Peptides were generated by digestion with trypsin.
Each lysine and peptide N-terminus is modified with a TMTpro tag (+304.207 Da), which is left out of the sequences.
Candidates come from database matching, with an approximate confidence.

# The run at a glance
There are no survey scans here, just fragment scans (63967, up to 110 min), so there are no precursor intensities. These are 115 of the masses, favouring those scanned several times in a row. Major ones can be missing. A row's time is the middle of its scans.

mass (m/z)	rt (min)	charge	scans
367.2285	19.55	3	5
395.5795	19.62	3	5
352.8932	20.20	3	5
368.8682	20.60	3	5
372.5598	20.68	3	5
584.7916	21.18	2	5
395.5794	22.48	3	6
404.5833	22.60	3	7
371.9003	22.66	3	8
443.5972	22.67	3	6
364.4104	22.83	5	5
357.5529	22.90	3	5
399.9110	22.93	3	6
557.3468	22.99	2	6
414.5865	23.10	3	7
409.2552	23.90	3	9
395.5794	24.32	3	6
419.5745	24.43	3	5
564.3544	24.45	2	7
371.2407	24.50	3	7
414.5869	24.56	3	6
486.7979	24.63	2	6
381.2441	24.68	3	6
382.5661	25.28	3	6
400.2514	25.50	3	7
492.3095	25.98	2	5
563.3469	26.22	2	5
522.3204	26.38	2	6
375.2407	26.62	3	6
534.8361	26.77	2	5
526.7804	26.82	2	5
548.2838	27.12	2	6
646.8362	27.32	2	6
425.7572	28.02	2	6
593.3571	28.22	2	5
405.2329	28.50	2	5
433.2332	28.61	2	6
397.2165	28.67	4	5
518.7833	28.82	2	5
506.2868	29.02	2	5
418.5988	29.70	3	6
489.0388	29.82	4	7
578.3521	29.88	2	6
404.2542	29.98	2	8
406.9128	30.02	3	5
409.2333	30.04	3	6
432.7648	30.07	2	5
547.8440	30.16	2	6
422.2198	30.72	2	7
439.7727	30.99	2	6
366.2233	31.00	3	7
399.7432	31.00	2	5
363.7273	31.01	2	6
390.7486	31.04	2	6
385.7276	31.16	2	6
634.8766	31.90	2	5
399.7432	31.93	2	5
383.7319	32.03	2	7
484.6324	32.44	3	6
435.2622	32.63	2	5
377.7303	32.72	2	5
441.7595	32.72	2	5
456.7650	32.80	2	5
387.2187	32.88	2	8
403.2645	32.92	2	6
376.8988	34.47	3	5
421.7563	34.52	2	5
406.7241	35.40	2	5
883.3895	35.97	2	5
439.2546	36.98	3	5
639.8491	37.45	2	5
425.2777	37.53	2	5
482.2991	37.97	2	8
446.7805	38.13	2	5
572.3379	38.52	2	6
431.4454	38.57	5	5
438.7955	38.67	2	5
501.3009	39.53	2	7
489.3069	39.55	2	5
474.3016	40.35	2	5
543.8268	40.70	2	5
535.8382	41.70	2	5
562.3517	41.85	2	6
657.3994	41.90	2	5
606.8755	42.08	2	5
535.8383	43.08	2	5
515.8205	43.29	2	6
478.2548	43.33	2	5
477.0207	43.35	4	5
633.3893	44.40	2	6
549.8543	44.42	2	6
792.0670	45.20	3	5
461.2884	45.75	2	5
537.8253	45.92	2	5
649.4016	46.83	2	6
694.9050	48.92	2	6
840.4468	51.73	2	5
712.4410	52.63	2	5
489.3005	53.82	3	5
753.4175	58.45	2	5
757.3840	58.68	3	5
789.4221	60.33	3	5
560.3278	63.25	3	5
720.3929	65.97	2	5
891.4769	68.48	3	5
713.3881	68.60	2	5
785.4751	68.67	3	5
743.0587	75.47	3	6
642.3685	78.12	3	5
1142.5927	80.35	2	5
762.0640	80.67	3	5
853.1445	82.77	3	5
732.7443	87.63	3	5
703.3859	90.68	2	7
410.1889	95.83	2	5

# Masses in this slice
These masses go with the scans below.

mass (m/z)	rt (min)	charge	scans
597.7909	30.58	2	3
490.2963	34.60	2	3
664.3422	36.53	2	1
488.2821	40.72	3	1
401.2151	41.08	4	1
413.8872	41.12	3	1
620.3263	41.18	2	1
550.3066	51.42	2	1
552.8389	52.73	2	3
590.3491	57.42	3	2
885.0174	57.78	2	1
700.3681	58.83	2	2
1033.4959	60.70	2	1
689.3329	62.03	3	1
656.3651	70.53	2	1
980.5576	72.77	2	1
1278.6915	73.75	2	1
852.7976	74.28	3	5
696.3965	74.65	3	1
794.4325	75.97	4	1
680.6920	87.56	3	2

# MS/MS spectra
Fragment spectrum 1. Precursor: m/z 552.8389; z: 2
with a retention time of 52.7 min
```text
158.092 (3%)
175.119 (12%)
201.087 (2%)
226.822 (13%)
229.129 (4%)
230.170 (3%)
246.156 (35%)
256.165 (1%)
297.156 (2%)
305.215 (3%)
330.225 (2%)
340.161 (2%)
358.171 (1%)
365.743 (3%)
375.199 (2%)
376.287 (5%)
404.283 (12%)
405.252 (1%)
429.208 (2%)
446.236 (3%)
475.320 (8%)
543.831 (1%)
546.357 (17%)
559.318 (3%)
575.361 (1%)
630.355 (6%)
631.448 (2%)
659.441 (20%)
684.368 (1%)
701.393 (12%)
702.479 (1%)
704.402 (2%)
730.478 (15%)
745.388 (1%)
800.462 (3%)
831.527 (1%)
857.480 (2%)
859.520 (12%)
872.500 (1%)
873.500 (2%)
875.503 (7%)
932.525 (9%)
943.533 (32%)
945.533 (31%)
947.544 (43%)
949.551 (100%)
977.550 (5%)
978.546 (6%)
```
Possible identities:
1. VAALAEAR - very strong
Labelled peaks:
- 175.119: y1
- 246.156: y2
- 375.199: y3
- 446.236: y4
- 559.318: y5
- 630.355: y6
- 701.393: y7
- 404.283: b1
- 475.320: b2
- 546.357: b3
- 659.441: b4
- 730.478: b5
- 859.520: b6
- 158.092: y1-NH3
- 229.129: y2-NH3
- 358.171: y3-NH3
- 429.208: y4-NH3
- 684.368: y7-NH3
- 376.287: a1
- 631.448: a4
- 702.479: a5
- 831.527: a6
- 543.831: prec-H2O++
- 256.165: int(AAL)
- 305.215: intact tag

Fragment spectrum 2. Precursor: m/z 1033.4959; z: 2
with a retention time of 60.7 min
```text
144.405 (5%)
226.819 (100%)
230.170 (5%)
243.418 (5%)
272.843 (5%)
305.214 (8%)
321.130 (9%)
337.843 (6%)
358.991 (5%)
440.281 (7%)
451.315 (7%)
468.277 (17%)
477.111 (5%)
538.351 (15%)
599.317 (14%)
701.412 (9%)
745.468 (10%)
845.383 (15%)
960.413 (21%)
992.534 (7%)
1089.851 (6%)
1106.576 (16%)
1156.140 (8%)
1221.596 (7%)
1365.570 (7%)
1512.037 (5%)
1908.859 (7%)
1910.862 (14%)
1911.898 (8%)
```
Possible identities:
1. YMMDN(+0.98)NYQYSK - very strong
Labelled peaks:
- 451.315: y1
- 538.351: y2
- 701.412: y3
- 992.534: y5
- 1106.576: y6
- 1221.596: y7
- 468.277: b1
- 599.317: b2
- 845.383: b4
- 960.413: b5
- 1365.570: b8
- 440.281: a1
- 305.214: intact tag

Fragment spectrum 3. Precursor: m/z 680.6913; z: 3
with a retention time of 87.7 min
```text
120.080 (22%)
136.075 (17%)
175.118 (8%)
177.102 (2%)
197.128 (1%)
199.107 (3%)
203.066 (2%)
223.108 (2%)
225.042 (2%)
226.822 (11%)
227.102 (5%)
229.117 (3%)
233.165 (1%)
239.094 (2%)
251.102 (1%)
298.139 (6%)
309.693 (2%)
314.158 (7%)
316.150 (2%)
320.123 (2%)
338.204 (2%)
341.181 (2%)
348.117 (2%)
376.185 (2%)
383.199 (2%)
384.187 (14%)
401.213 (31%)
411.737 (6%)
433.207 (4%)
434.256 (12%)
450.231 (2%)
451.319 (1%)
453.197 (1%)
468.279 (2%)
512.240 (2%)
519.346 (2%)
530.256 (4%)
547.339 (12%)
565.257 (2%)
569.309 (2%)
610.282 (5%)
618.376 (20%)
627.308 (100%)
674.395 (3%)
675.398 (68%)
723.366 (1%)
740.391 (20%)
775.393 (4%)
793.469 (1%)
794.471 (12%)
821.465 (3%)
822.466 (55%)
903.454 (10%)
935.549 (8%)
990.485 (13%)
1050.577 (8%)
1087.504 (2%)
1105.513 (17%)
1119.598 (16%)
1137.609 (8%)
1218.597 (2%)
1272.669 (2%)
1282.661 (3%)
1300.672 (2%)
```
Possible identities:
1. ELAGFLDSYIPEPER - very strong
Labelled peaks:
- 175.118: y1
- 401.213: y3
- 530.256: y4
- 627.308: y5
- 314.158: y5++
- 740.391: y6
- 903.454: y7
- 990.485: y8
- 1105.513: y9
- 1218.597: y10
- 434.256: b1
- 547.339: b2
- 618.376: b3
- 675.398: b4
- 822.466: b5
- 935.549: b6
- 1050.577: b7
- 1137.609: b8
- 1300.672: b9
- 383.199: y3-H2O
- 384.187: y3-NH3
- 512.240: y4-H2O
- 610.282: y5-NH3
- 723.366: y6-NH3
- 1087.504: y9-H2O
- 1119.598: b8-H2O
- 1282.661: b9-H2O
- 519.346: a2
- 794.471: a5
- 1272.669: a9
- 199.107: int(PE-CO)
- 203.066: int(DS)
- 223.108: int(SY-CO)
- 227.102: int(PE)
- 229.117: int(LD)
- 251.102: int(SY)
- 298.139: int(LDS-H2O)
- 316.150: int(LDS)
- 376.185: int(FLD)
- 433.207: int(GFLD)
- 453.197: int(PEPE)
- 120.080: F immonium
- 136.075: Y immonium

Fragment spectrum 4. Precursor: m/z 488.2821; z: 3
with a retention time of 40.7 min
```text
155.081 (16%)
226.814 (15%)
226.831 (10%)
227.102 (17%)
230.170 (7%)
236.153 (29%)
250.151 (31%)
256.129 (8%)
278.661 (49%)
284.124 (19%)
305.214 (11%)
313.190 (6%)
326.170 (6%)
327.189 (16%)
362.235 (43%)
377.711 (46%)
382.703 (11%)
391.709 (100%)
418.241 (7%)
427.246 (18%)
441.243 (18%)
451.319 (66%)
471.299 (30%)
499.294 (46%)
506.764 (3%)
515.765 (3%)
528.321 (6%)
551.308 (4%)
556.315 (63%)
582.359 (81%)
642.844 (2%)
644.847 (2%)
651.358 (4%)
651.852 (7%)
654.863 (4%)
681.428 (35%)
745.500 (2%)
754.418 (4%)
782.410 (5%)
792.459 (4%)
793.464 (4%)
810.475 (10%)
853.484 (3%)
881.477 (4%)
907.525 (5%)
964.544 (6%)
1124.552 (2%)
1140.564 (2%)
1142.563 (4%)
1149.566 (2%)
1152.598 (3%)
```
Possible identities:
1. GHGPEVMK - very strong
Labelled peaks:
- 451.319: y1
- 582.359: y2
- 681.428: y3
- 810.475: y4
- 907.525: y5
- 964.544: y6
- 551.308: y7++
- 362.235: b1
- 499.294: b2
- 250.151: b2++
- 556.315: b3
- 278.661: b3++
- 327.189: b4++
- 782.410: b5
- 391.709: b5++
- 881.477: b6
- 441.243: b6++
- 506.764: b7++
- 792.459: y4-H2O
- 382.703: b5-H2O++
- 471.299: a2
- 528.321: a3
- 754.418: a5
- 853.484: a6
- 155.081: int(GP)
- 227.102: int(PE)
- 284.124: int(GPE)
- 326.170: int(PEV)
- 305.214: intact tag

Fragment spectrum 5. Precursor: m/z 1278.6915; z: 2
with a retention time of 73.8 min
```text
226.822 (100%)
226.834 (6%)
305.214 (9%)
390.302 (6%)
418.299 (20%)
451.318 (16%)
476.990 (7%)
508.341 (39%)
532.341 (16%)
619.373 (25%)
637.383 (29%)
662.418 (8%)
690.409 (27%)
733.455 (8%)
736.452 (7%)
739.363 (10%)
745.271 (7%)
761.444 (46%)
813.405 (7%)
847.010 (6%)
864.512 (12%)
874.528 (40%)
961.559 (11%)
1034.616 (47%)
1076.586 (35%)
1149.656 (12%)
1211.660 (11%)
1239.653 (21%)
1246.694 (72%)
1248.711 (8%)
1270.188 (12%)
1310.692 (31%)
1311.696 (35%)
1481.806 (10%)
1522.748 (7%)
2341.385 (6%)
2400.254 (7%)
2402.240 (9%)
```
Possible identities:
1. LNSAAISDYAPN(+0.98)GLQVEGK - very strong
Labelled peaks:
- 451.318: y1
- 508.341: y2
- 637.383: y3
- 736.452: y4
- 864.512: y5
- 1034.616: y7
- 1246.694: y9
- 418.299: b1
- 532.341: b2
- 619.373: b3
- 690.409: b4
- 761.444: b5
- 874.528: b6
- 961.559: b7
- 1076.586: b8
- 1239.653: b9
- 1310.692: b10
- 390.302: a1
- 662.418: a4
- 733.455: a5
- 1211.660: a9
- 1270.188: prec-NH3++
- 305.214: intact tag
- 1311.696: b10 M+1

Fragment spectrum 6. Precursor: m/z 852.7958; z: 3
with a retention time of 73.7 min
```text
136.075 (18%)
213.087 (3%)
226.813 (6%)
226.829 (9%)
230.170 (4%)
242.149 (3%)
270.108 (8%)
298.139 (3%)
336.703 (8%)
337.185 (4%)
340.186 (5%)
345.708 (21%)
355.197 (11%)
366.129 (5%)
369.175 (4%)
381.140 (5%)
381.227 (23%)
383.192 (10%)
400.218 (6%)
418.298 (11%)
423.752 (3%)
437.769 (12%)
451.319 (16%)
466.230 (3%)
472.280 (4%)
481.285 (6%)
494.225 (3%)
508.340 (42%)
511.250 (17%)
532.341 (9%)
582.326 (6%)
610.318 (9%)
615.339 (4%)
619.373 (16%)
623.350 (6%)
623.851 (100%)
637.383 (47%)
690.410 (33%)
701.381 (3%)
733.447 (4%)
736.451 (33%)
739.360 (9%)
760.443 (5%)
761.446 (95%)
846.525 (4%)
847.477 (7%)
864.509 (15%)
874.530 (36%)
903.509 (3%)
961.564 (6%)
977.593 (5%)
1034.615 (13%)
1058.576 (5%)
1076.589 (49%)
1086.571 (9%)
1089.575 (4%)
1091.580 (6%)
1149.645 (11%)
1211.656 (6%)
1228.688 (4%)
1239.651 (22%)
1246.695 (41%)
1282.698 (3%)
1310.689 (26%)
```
Same neutral mass as scan 5, at another charge and at about the same time. Recurring here: scan 5's b10, y1, y2, y3, y4, y5, y7 and y9.
Possible identities:
1. LNSAAISDYAPN(+0.98)GLQVEGK - very strong
Labelled peaks:
- 451.319: y1
- 508.340: y2
- 637.383: y3
- 736.451: y4
- 864.509: y5
- 977.593: y6
- 1034.615: y7
- 1149.645: y8
- 1246.695: y9
- 623.851: y9++
- 418.298: b1
- 532.341: b2
- 619.373: b3
- 690.410: b4
- 761.446: b5
- 874.530: b6
- 961.564: b7
- 1076.589: b8
- 1239.651: b9
- 1310.689: b10
- 847.477: y5-NH3
- 423.752: y5-H2O++
- 1228.688: y9-H2O
- 615.339: y9-NH3++
- 1058.576: b8-H2O
- 733.447: a5
- 1211.656: a9
- 1282.698: a10
- 213.087: int(PN(+0.98))
- 242.149: int(LQ)
- 270.108: int(PN(+0.98)G)
- 366.129: int(SDY)
- 383.192: int(PN(+0.98)GL)
- 511.250: int(PN(+0.98)GLQ)
- 610.318: int(PN(+0.98)GLQV)
- 136.075: Y immonium

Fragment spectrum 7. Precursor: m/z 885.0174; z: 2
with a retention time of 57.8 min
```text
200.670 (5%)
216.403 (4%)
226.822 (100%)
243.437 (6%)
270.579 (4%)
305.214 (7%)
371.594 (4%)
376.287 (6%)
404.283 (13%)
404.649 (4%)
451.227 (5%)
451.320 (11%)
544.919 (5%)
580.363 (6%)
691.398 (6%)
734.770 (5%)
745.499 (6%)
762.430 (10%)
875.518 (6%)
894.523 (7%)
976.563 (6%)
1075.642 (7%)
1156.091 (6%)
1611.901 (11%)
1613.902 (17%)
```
Possible identities:
1. VTGQ(+0.98)ALTVNEK - strong
Labelled peaks:
- 451.320: y1
- 580.363: y2
- 894.523: y5
- 404.283: b1
- 691.398: b4
- 762.430: b5
- 875.518: b6
- 976.563: b7
- 1075.642: b8
- 376.287: a1
- 305.214: intact tag

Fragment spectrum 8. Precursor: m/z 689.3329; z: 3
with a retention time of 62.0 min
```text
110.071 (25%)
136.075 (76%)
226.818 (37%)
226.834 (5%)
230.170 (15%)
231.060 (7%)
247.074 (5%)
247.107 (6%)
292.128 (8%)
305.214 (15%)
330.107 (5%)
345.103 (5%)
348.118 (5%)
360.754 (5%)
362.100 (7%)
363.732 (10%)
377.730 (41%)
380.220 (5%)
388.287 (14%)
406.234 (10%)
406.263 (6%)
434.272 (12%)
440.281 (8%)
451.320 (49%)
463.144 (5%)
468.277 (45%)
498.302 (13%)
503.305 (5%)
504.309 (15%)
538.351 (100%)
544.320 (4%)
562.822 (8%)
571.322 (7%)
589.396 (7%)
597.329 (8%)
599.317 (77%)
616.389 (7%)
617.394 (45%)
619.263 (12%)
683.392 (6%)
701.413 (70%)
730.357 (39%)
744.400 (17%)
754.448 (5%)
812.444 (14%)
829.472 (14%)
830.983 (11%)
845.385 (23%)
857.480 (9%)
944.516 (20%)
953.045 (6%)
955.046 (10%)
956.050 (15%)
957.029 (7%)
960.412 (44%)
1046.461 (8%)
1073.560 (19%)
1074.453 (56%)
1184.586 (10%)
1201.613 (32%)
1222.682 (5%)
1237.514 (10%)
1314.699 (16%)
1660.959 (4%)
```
The same neutral mass as scan 2, in a different charge state. The peaks in common include scan 2's b1, b2, b4, b5, y1, y2 and y3.
Possible identities:
1. YMMDN(+0.98)NYQYSK - very strong
Labelled peaks:
- 451.320: y1
- 538.351: y2
- 701.413: y3
- 829.472: y4
- 468.277: b1
- 599.317: b2
- 730.357: b3
- 845.385: b4
- 960.412: b5
- 1074.453: b6
- 1237.514: b7
- 812.444: y4-NH3
- 406.234: y4-H2O++
- 440.281: a1
- 571.322: a2
- 1046.461: a6
- 231.060: int(DN(+0.98))
- 247.074: int(MD)
- 292.128: int(YQ)
- 345.103: int(DN(+0.98)N)
- 362.100: int(MDN(+0.98))
- 136.075: Y immonium
- 305.214: intact tag

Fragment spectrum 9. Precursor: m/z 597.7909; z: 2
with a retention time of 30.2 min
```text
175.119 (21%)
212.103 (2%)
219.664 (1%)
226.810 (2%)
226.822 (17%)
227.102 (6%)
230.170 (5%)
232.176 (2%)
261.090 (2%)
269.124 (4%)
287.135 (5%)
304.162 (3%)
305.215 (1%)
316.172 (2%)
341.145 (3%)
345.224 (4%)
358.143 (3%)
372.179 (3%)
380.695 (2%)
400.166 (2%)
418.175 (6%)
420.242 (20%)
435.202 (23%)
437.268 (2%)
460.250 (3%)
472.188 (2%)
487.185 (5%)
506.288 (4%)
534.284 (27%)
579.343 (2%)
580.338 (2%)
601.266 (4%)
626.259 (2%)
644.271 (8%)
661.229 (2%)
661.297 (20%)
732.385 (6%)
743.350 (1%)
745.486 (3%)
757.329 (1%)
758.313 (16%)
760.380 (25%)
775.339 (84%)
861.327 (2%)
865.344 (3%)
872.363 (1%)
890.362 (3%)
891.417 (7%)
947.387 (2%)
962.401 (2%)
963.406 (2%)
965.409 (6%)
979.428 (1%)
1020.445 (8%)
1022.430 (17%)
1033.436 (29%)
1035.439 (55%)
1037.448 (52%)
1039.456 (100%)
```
Possible identities:
1. DNPEMER - very strong
Labelled peaks:
- 175.119: y1
- 304.162: y2
- 435.202: y3
- 661.297: y5
- 775.339: y6
- 420.242: b1
- 534.284: b2
- 760.380: b4
- 891.417: b5
- 287.135: y2-NH3
- 418.175: y3-NH3
- 644.271: y5-NH3
- 757.329: y6-H2O
- 758.313: y6-NH3
- 743.350: b4-NH3
- 506.288: a2
- 732.385: a4
- 212.103: int(NP)
- 227.102: int(PE)
- 261.090: int(EM)
- 341.145: int(NPE)
- 358.143: int(PEM)
- 472.188: int(NPEM)
- 487.185: int(PEME)
- 305.215: intact tag

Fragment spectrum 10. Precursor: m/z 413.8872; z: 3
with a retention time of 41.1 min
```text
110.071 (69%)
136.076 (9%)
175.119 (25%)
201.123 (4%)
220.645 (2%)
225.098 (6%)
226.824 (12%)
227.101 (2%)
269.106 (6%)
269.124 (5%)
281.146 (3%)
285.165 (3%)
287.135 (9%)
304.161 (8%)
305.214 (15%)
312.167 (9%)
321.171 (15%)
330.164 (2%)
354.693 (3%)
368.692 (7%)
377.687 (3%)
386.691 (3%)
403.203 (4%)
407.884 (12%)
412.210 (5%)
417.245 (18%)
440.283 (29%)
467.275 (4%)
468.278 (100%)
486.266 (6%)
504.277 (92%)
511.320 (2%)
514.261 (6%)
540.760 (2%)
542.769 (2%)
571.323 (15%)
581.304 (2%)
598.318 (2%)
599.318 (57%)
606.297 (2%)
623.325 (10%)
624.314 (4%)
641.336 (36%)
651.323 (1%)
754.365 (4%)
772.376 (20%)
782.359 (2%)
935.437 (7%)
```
Possible identities:
1. YMHSLER - very strong
Labelled peaks:
- 175.119: y1
- 304.161: y2
- 417.245: y3
- 504.277: y4
- 641.336: y5
- 321.171: y5++
- 772.376: y6
- 386.691: y6++
- 468.278: b1
- 599.318: b2
- 368.692: b3++
- 412.210: b4++
- 287.135: y2-NH3
- 486.266: y4-H2O
- 623.325: y5-H2O
- 624.314: y5-NH3
- 312.167: y5-H2O++
- 754.365: y6-H2O
- 377.687: y6-H2O++
- 581.304: b2-H2O
- 403.203: b4-H2O++
- 440.283: a1
- 571.323: a2
- 407.884: prec-H2O+++
- 201.123: int(SL)
- 225.098: int(HS)
- 269.106: int(MH)
- 330.164: int(SLE)
- 110.071: H immonium
- 136.076: Y immonium
- 305.214: intact tag

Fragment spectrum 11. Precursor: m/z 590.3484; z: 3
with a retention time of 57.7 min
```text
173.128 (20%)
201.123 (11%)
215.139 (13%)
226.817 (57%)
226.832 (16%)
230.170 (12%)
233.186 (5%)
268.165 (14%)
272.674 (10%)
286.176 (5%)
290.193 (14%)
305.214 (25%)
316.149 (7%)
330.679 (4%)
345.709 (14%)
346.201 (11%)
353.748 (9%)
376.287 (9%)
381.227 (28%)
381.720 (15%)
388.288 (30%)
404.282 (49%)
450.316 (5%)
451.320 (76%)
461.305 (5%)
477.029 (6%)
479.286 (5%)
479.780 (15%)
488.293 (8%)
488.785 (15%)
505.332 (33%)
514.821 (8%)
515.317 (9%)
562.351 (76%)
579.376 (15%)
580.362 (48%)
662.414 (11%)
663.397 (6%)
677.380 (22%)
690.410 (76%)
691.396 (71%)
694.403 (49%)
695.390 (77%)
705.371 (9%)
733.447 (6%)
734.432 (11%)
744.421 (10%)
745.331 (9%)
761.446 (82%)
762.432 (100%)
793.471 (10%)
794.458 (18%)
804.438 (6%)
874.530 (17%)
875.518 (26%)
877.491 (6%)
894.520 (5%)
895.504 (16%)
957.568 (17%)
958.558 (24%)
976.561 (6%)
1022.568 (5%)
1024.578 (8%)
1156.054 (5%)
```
Same neutral mass as scan 7, at another charge and at about the same time. A modification may sit on another residue here, which would move the fragments between the two sites. Shared peaks include scan 7's b1, y1 and y2.
Possible identities:
1. VTGQALTVN(+0.98)EK - strong
Labelled peaks:
- 451.320: y1
- 580.362: y2
- 695.390: y3
- 794.458: y4
- 895.504: y5
- 404.282: b1
- 505.332: b2
- 562.351: b3
- 690.410: b4
- 761.446: b5
- 874.530: b6
- 677.380: y3-H2O
- 877.491: y5-H2O
- 744.421: b5-NH3
- 957.568: b7-H2O
- 958.558: b7-NH3
- 376.287: a1
- 662.414: a4
- 733.447: a5
- 173.128: int(TV-CO)
- 201.123: int(TV)
- 215.139: int(LT)
- 268.165: int(ALT-H2O)
- 286.176: int(ALT)
- 316.149: int(TVN(+0.98))
- 305.214: intact tag

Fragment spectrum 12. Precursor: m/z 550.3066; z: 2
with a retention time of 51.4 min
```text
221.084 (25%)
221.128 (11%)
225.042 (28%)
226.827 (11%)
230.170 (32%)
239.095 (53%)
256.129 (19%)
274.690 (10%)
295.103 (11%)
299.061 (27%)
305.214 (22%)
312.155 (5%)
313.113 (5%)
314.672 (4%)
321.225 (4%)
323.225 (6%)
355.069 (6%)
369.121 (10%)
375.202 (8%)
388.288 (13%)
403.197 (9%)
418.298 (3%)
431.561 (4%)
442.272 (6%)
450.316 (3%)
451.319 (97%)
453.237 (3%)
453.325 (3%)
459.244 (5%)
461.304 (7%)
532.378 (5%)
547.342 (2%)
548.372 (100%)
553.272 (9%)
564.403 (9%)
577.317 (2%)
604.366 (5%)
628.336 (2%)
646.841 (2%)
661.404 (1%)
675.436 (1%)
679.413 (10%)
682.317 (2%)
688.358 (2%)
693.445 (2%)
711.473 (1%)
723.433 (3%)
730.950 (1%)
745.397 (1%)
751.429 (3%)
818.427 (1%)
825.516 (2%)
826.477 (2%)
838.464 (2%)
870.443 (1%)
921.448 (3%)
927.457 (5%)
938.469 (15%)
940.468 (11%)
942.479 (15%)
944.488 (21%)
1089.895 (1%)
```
Possible identities:
1. IEGFSSR - strong
Labelled peaks:
- 553.272: y5
- 682.317: y6
- 418.298: b1
- 547.342: b2
- 604.366: b3
- 751.429: b4
- 838.464: b5
- 723.433: a4
- 305.214: intact tag

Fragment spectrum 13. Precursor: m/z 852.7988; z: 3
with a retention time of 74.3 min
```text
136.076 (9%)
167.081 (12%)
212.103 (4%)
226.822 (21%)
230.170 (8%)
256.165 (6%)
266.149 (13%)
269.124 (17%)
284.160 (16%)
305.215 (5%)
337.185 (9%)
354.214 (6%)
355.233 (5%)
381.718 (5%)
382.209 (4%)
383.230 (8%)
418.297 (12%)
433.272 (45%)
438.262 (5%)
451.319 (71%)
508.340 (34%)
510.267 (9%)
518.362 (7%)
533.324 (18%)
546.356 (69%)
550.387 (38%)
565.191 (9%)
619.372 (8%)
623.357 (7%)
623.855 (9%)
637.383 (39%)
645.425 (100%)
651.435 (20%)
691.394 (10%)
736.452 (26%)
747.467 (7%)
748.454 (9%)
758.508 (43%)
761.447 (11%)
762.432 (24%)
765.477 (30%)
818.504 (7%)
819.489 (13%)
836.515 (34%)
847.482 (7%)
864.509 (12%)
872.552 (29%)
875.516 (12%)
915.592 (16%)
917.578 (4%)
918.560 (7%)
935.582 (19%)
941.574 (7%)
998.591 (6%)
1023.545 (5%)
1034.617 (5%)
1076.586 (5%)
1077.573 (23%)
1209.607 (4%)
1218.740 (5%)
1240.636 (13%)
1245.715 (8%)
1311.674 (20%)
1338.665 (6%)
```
The same neutral mass as scan 5, in a different charge state. A modification may sit on another residue here, which would move the fragments between the two sites. Recurring here: that scan's b1, y1, y2, y3, y4, y5 and y7.
Possible identities:
1. LN(+0.98)SAAISDYAPNGLQVEGK - very strong
Labelled peaks:
- 451.319: y1
- 508.340: y2
- 637.383: y3
- 736.452: y4
- 864.509: y5
- 1034.617: y7
- 1245.715: y9
- 623.357: y9++
- 418.297: b1
- 533.324: b2
- 691.394: b4
- 762.432: b5
- 875.516: b6
- 1077.573: b8
- 1240.636: b9
- 1311.674: b10
- 619.372: y3-H2O
- 847.482: y5-NH3
- 256.165: int(AAI)
- 269.124: int(PNG)
- 382.209: int(PNGL)
- 510.267: int(PNGLQ)
- 136.076: Y immonium
- 305.215: intact tag
- 623.855: y9++ M+1

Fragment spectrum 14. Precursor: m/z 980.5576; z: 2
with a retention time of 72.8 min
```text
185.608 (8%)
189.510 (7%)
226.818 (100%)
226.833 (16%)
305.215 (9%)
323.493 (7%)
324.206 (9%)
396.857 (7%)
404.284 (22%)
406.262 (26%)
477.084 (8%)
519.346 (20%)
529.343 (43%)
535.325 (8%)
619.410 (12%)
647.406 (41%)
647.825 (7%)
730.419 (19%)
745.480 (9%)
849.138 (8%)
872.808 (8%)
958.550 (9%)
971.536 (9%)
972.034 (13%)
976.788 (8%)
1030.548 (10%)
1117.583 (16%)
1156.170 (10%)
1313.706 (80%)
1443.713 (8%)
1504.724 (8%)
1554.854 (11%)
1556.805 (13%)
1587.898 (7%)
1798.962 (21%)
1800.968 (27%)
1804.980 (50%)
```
Possible identities:
1. TLQPVSGSEIDLQLR - strong
Labelled peaks:
- 529.343: y4
- 1030.548: y9
- 1117.583: y10
- 1313.706: y12
- 1554.854: y14
- 406.262: b1
- 519.346: b2
- 647.406: b3
- 619.410: a3
- 972.034: prec-NH3++
- 305.215: intact tag

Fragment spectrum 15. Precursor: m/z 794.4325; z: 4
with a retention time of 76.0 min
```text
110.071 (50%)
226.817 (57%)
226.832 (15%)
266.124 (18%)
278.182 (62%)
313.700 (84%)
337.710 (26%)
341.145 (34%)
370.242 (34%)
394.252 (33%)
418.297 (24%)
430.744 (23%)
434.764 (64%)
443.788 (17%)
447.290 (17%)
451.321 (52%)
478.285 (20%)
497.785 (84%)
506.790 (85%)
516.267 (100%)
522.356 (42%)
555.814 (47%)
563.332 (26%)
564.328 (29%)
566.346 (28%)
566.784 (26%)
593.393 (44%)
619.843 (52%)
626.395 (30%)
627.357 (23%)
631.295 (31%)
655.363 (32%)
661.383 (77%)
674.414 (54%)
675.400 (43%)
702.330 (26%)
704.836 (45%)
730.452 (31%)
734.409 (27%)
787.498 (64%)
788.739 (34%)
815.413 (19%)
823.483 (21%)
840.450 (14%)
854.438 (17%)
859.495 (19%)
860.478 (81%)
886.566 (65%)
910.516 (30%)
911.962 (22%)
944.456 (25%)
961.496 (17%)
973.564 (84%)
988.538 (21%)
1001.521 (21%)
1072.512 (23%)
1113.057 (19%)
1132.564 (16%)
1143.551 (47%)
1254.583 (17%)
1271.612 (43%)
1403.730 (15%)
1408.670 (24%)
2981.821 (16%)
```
Possible identities:
1. LHALESGIQVDYVQETVEEHAAK - strong
Labelled peaks:
- 451.321: y1
- 522.356: y2
- 593.393: y3
- 730.452: y4
- 859.495: y5
- 988.538: y6
- 854.438: y12++
- 911.962: y13++
- 961.496: y14++
- 418.297: b1
- 278.182: b2++
- 626.395: b3
- 313.700: b3++
- 370.242: b4++
- 434.764: b5++
- 478.285: b6++
- 506.790: b7++
- 563.332: b8++
- 627.357: b9++
- 734.409: b11++
- 497.785: b7-H2O++
- 110.071: H immonium

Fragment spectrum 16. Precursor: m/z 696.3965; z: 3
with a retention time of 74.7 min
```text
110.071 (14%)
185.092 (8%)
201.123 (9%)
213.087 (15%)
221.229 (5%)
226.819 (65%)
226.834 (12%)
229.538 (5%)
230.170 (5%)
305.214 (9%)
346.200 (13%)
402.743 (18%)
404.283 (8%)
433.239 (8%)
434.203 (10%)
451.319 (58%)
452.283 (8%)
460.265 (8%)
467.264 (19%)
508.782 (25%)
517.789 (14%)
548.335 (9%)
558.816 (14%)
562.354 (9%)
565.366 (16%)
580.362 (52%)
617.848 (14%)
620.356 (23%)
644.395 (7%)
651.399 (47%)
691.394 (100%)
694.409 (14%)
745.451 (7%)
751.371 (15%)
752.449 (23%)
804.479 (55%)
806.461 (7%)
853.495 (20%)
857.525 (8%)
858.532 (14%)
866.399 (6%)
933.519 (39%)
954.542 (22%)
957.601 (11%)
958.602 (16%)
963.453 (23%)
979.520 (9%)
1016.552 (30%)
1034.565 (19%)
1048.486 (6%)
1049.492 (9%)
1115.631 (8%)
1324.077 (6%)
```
Possible identities:
1. VSQ(+0.98)ALETVTTTAEK - strong
Labelled peaks:
- 451.319: y1
- 580.362: y2
- 651.399: y3
- 752.449: y4
- 853.495: y5
- 954.542: y6
- 404.283: b1
- 620.356: b3
- 691.394: b4
- 804.479: b5
- 933.519: b6
- 1034.565: b7
- 562.354: y2-H2O
- 1016.552: b7-H2O
- 1115.631: b8-H2O
- 201.123: int(TV)
- 305.214: intact tag

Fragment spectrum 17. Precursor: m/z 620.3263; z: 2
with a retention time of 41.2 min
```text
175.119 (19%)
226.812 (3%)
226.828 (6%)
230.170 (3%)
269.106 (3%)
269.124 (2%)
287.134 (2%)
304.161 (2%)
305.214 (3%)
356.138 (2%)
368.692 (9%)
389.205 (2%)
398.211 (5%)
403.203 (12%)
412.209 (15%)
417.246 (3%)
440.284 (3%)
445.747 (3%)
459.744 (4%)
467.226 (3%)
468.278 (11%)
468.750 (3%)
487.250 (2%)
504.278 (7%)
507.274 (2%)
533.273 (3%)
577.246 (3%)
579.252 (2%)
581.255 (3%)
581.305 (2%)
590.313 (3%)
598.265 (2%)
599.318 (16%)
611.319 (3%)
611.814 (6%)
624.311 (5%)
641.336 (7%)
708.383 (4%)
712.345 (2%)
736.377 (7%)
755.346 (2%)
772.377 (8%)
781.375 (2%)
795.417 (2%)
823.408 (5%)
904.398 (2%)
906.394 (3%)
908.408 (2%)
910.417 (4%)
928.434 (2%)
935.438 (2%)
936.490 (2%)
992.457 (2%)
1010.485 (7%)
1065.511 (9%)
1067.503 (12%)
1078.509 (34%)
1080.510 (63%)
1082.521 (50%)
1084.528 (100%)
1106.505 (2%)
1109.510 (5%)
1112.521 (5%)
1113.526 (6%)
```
Same neutral mass as scan 10, in a different charge state and at about the same time. Shared peaks include that scan's b2, b4++, y1, y2, y3, y4, y5 and y6.
Possible identities:
1. YMHSLER - very strong
Labelled peaks:
- 175.119: y1
- 304.161: y2
- 417.246: y3
- 504.278: y4
- 641.336: y5
- 772.377: y6
- 468.278: b1
- 599.318: b2
- 736.377: b3
- 823.408: b4
- 412.209: b4++
- 936.490: b5
- 468.750: b5++
- 533.273: b6++
- 287.134: y2-NH3
- 487.250: y4-NH3
- 624.311: y5-NH3
- 755.346: y6-NH3
- 581.305: b2-H2O
- 403.203: b4-H2O++
- 459.744: b5-H2O++
- 440.284: a1
- 708.383: a3
- 795.417: a4
- 611.319: prec-H2O++
- 611.814: prec-NH3++
- 356.138: int(MHS)
- 467.226: int(HSLE)
- 305.214: intact tag

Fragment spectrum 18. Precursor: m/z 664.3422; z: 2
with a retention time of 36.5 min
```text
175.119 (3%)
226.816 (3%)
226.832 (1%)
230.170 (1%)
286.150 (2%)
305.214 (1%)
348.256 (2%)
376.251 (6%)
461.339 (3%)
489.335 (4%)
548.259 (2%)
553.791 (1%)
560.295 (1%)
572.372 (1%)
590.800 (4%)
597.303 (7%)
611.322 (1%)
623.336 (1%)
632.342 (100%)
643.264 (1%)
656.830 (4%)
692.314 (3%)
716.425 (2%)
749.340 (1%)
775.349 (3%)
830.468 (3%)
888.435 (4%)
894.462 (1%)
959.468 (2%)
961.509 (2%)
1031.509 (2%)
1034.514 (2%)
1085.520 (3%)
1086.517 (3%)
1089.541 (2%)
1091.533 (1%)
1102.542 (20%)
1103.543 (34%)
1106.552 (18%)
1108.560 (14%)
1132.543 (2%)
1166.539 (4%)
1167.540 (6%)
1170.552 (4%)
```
Possible identities:
1. ALM(+15.99)GSNMQR - strong
Labelled peaks:
- 175.119: y1
- 548.259: y4
- 692.314: y6
- 376.251: b1
- 489.335: b2
- 894.462: b6
- 286.150: y2-NH3
- 775.349: y7-CH4SO
- 888.435: y8-CH4SO
- 572.372: b3-CH4SO
- 716.425: b5-CH4SO
- 830.468: b6-CH4SO
- 961.509: b7-CH4SO
- 348.256: a1
- 461.339: a2
- 632.342: prec-CH4SO++
- 305.214: intact tag

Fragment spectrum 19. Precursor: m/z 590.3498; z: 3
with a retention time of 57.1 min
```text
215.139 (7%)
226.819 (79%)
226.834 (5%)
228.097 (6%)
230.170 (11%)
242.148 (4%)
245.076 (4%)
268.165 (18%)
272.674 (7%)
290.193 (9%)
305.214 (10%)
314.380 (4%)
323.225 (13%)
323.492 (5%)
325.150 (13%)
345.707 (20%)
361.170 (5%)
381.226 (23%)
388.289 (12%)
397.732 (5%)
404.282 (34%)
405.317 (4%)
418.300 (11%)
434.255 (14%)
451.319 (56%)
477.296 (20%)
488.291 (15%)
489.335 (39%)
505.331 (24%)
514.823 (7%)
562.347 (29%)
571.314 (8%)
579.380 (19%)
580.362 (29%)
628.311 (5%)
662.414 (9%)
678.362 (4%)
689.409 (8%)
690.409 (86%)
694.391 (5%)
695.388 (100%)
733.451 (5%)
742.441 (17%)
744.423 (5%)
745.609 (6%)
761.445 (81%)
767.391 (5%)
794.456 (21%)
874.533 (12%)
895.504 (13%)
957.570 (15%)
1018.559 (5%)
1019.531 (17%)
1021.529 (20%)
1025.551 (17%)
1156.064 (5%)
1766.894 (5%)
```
The same precursor as scan 11. Shared peaks include scan 11's b4, b5, b6, y1, y2, y3, y4 and y5.
Possible identities:
1. VTGQALTVN(+0.98)EK - very strong
Labelled peaks:
- 451.319: y1
- 580.362: y2
- 695.388: y3
- 794.456: y4
- 397.732: y4++
- 895.504: y5
- 404.282: b1
- 505.331: b2
- 562.347: b3
- 690.409: b4
- 761.445: b5
- 874.533: b6
- 678.362: y3-NH3
- 744.423: b5-NH3
- 957.570: b7-H2O
- 662.414: a4
- 733.451: a5
- 215.139: int(LT)
- 245.076: int(N(+0.98)E)
- 305.214: intact tag

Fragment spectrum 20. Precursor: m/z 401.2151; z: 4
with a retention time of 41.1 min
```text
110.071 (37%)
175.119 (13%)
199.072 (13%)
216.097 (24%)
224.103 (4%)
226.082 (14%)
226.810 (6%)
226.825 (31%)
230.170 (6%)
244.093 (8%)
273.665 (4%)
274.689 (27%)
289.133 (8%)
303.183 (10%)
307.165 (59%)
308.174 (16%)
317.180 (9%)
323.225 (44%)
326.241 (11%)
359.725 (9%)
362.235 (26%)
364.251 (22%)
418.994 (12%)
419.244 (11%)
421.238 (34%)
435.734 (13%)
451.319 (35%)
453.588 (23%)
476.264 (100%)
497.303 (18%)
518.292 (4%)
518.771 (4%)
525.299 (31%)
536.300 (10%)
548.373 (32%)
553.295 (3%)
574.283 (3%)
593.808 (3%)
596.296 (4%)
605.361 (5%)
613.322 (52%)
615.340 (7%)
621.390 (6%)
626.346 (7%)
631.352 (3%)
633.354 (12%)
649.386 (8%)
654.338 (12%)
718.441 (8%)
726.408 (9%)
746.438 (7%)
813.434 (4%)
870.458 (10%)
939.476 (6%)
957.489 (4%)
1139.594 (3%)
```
Possible identities:
1. NEPSGSLHGLMR - very strong
Labelled peaks:
- 175.119: y1
- 419.244: y3
- 476.264: y4
- 613.322: y5
- 307.165: y5++
- 726.408: y6
- 813.434: y7
- 870.458: y8
- 435.734: y8++
- 957.489: y9
- 289.133: y2-NH3
- 596.296: y5-NH3
- 939.476: y9-H2O
- 518.771: y10-H2O++
- 308.174: int(LHG)
- 110.071: H immonium

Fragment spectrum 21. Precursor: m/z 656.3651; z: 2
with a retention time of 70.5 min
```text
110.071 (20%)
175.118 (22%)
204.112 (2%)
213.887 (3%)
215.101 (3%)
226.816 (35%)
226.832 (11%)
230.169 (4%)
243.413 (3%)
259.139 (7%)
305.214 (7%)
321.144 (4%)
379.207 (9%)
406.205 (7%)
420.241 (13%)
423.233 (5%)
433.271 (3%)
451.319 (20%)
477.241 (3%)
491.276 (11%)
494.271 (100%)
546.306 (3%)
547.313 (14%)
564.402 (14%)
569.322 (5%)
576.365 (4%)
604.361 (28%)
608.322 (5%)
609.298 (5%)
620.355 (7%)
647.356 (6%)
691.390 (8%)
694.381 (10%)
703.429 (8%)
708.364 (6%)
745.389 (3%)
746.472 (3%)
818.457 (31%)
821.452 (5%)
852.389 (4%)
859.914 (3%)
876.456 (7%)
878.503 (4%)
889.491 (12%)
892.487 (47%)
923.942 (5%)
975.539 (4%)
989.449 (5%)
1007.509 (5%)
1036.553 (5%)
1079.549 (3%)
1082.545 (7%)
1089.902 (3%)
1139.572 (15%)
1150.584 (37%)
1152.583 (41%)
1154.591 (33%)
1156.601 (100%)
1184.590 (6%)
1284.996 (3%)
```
Possible identities:
1. DAIVDAFTR - very strong
Labelled peaks:
- 175.118: y1
- 423.233: y3
- 494.271: y4
- 609.298: y5
- 708.364: y6
- 821.452: y7
- 892.487: y8
- 420.241: b1
- 491.276: b2
- 604.361: b3
- 703.429: b4
- 818.457: b5
- 889.491: b6
- 1036.553: b7
- 259.139: y2-NH3
- 406.205: y3-NH3
- 477.241: y4-NH3
- 576.365: a3
- 647.356: prec-H2O++
- 215.101: int(VD)
- 305.214: intact tag

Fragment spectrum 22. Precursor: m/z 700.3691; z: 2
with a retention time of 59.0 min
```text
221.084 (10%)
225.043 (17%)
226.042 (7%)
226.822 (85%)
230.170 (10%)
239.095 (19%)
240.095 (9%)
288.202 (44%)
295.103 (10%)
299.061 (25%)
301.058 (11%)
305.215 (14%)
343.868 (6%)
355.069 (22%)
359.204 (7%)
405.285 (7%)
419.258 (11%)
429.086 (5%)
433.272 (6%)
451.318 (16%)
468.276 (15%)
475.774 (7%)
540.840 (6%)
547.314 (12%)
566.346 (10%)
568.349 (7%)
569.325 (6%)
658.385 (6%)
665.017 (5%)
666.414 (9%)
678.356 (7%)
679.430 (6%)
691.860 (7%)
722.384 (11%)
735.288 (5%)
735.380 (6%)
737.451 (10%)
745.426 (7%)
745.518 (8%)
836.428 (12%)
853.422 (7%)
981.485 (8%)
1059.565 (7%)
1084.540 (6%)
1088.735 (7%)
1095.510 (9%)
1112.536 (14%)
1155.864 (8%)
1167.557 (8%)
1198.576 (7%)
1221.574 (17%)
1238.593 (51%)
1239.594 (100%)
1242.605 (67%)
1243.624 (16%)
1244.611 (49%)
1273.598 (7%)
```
Possible identities:
1. NQMGTFEIR - very strong
Labelled peaks:
- 288.202: y2
- 722.384: y6
- 853.422: y7
- 981.485: y8
- 419.258: b1
- 547.314: b2
- 678.356: b3
- 735.380: b4
- 836.428: b5
- 1112.536: b7
- 1095.510: b7-NH3
- 1084.540: a7
- 691.860: prec-NH3++
- 305.215: intact tag
Apparently also in the isolation window: VYVAETAGQGASTVVPSR [z=3] - y3 359.204, y6 658.385, b3 666.414, b4 737.451, y7 745.426

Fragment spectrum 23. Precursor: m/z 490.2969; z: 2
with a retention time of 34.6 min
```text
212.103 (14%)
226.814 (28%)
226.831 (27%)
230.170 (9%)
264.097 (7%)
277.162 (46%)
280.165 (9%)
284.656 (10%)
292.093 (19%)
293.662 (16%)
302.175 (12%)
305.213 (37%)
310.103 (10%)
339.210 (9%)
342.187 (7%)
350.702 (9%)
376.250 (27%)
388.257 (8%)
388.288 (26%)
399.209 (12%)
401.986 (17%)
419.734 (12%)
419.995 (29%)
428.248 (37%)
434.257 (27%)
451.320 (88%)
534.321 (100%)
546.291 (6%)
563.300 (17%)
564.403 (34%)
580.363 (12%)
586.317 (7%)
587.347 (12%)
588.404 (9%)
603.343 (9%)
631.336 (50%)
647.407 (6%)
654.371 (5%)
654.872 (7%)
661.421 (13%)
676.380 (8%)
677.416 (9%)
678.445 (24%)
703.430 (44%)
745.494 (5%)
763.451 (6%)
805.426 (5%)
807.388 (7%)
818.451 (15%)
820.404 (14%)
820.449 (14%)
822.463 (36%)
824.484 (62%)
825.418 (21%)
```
Possible identities: no reliable match

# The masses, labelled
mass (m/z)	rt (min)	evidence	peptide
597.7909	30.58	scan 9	DNPEMER
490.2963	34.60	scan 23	no label
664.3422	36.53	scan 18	ALM(+15.99)GSNMQR
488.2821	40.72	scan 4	GHGPEVMK
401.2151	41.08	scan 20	NEPSGSLHGLMR
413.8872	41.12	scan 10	YMHSLER
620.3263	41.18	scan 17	YMHSLER
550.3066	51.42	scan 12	IEGFSSR
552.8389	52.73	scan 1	VAALAEAR
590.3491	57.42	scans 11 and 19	VTGQALTVN(+0.98)EK
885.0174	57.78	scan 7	VTGQ(+0.98)ALTVNEK
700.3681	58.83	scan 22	NQMGTFEIR
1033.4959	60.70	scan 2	YMMDN(+0.98)NYQYSK
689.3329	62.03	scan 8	YMMDN(+0.98)NYQYSK
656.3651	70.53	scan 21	DAIVDAFTR
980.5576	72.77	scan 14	TLQPVSGSEIDLQLR
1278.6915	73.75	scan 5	LNSAAISDYAPN(+0.98)GLQVEGK
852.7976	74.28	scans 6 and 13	LNSAAISDYAPN(+0.98)GLQVEGK
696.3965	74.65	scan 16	VSQ(+0.98)ALETVTTTAEK
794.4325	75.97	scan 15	LHALESGIQVDYVQETVEEHAAK
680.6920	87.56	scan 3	ELAGFLDSYIPEPER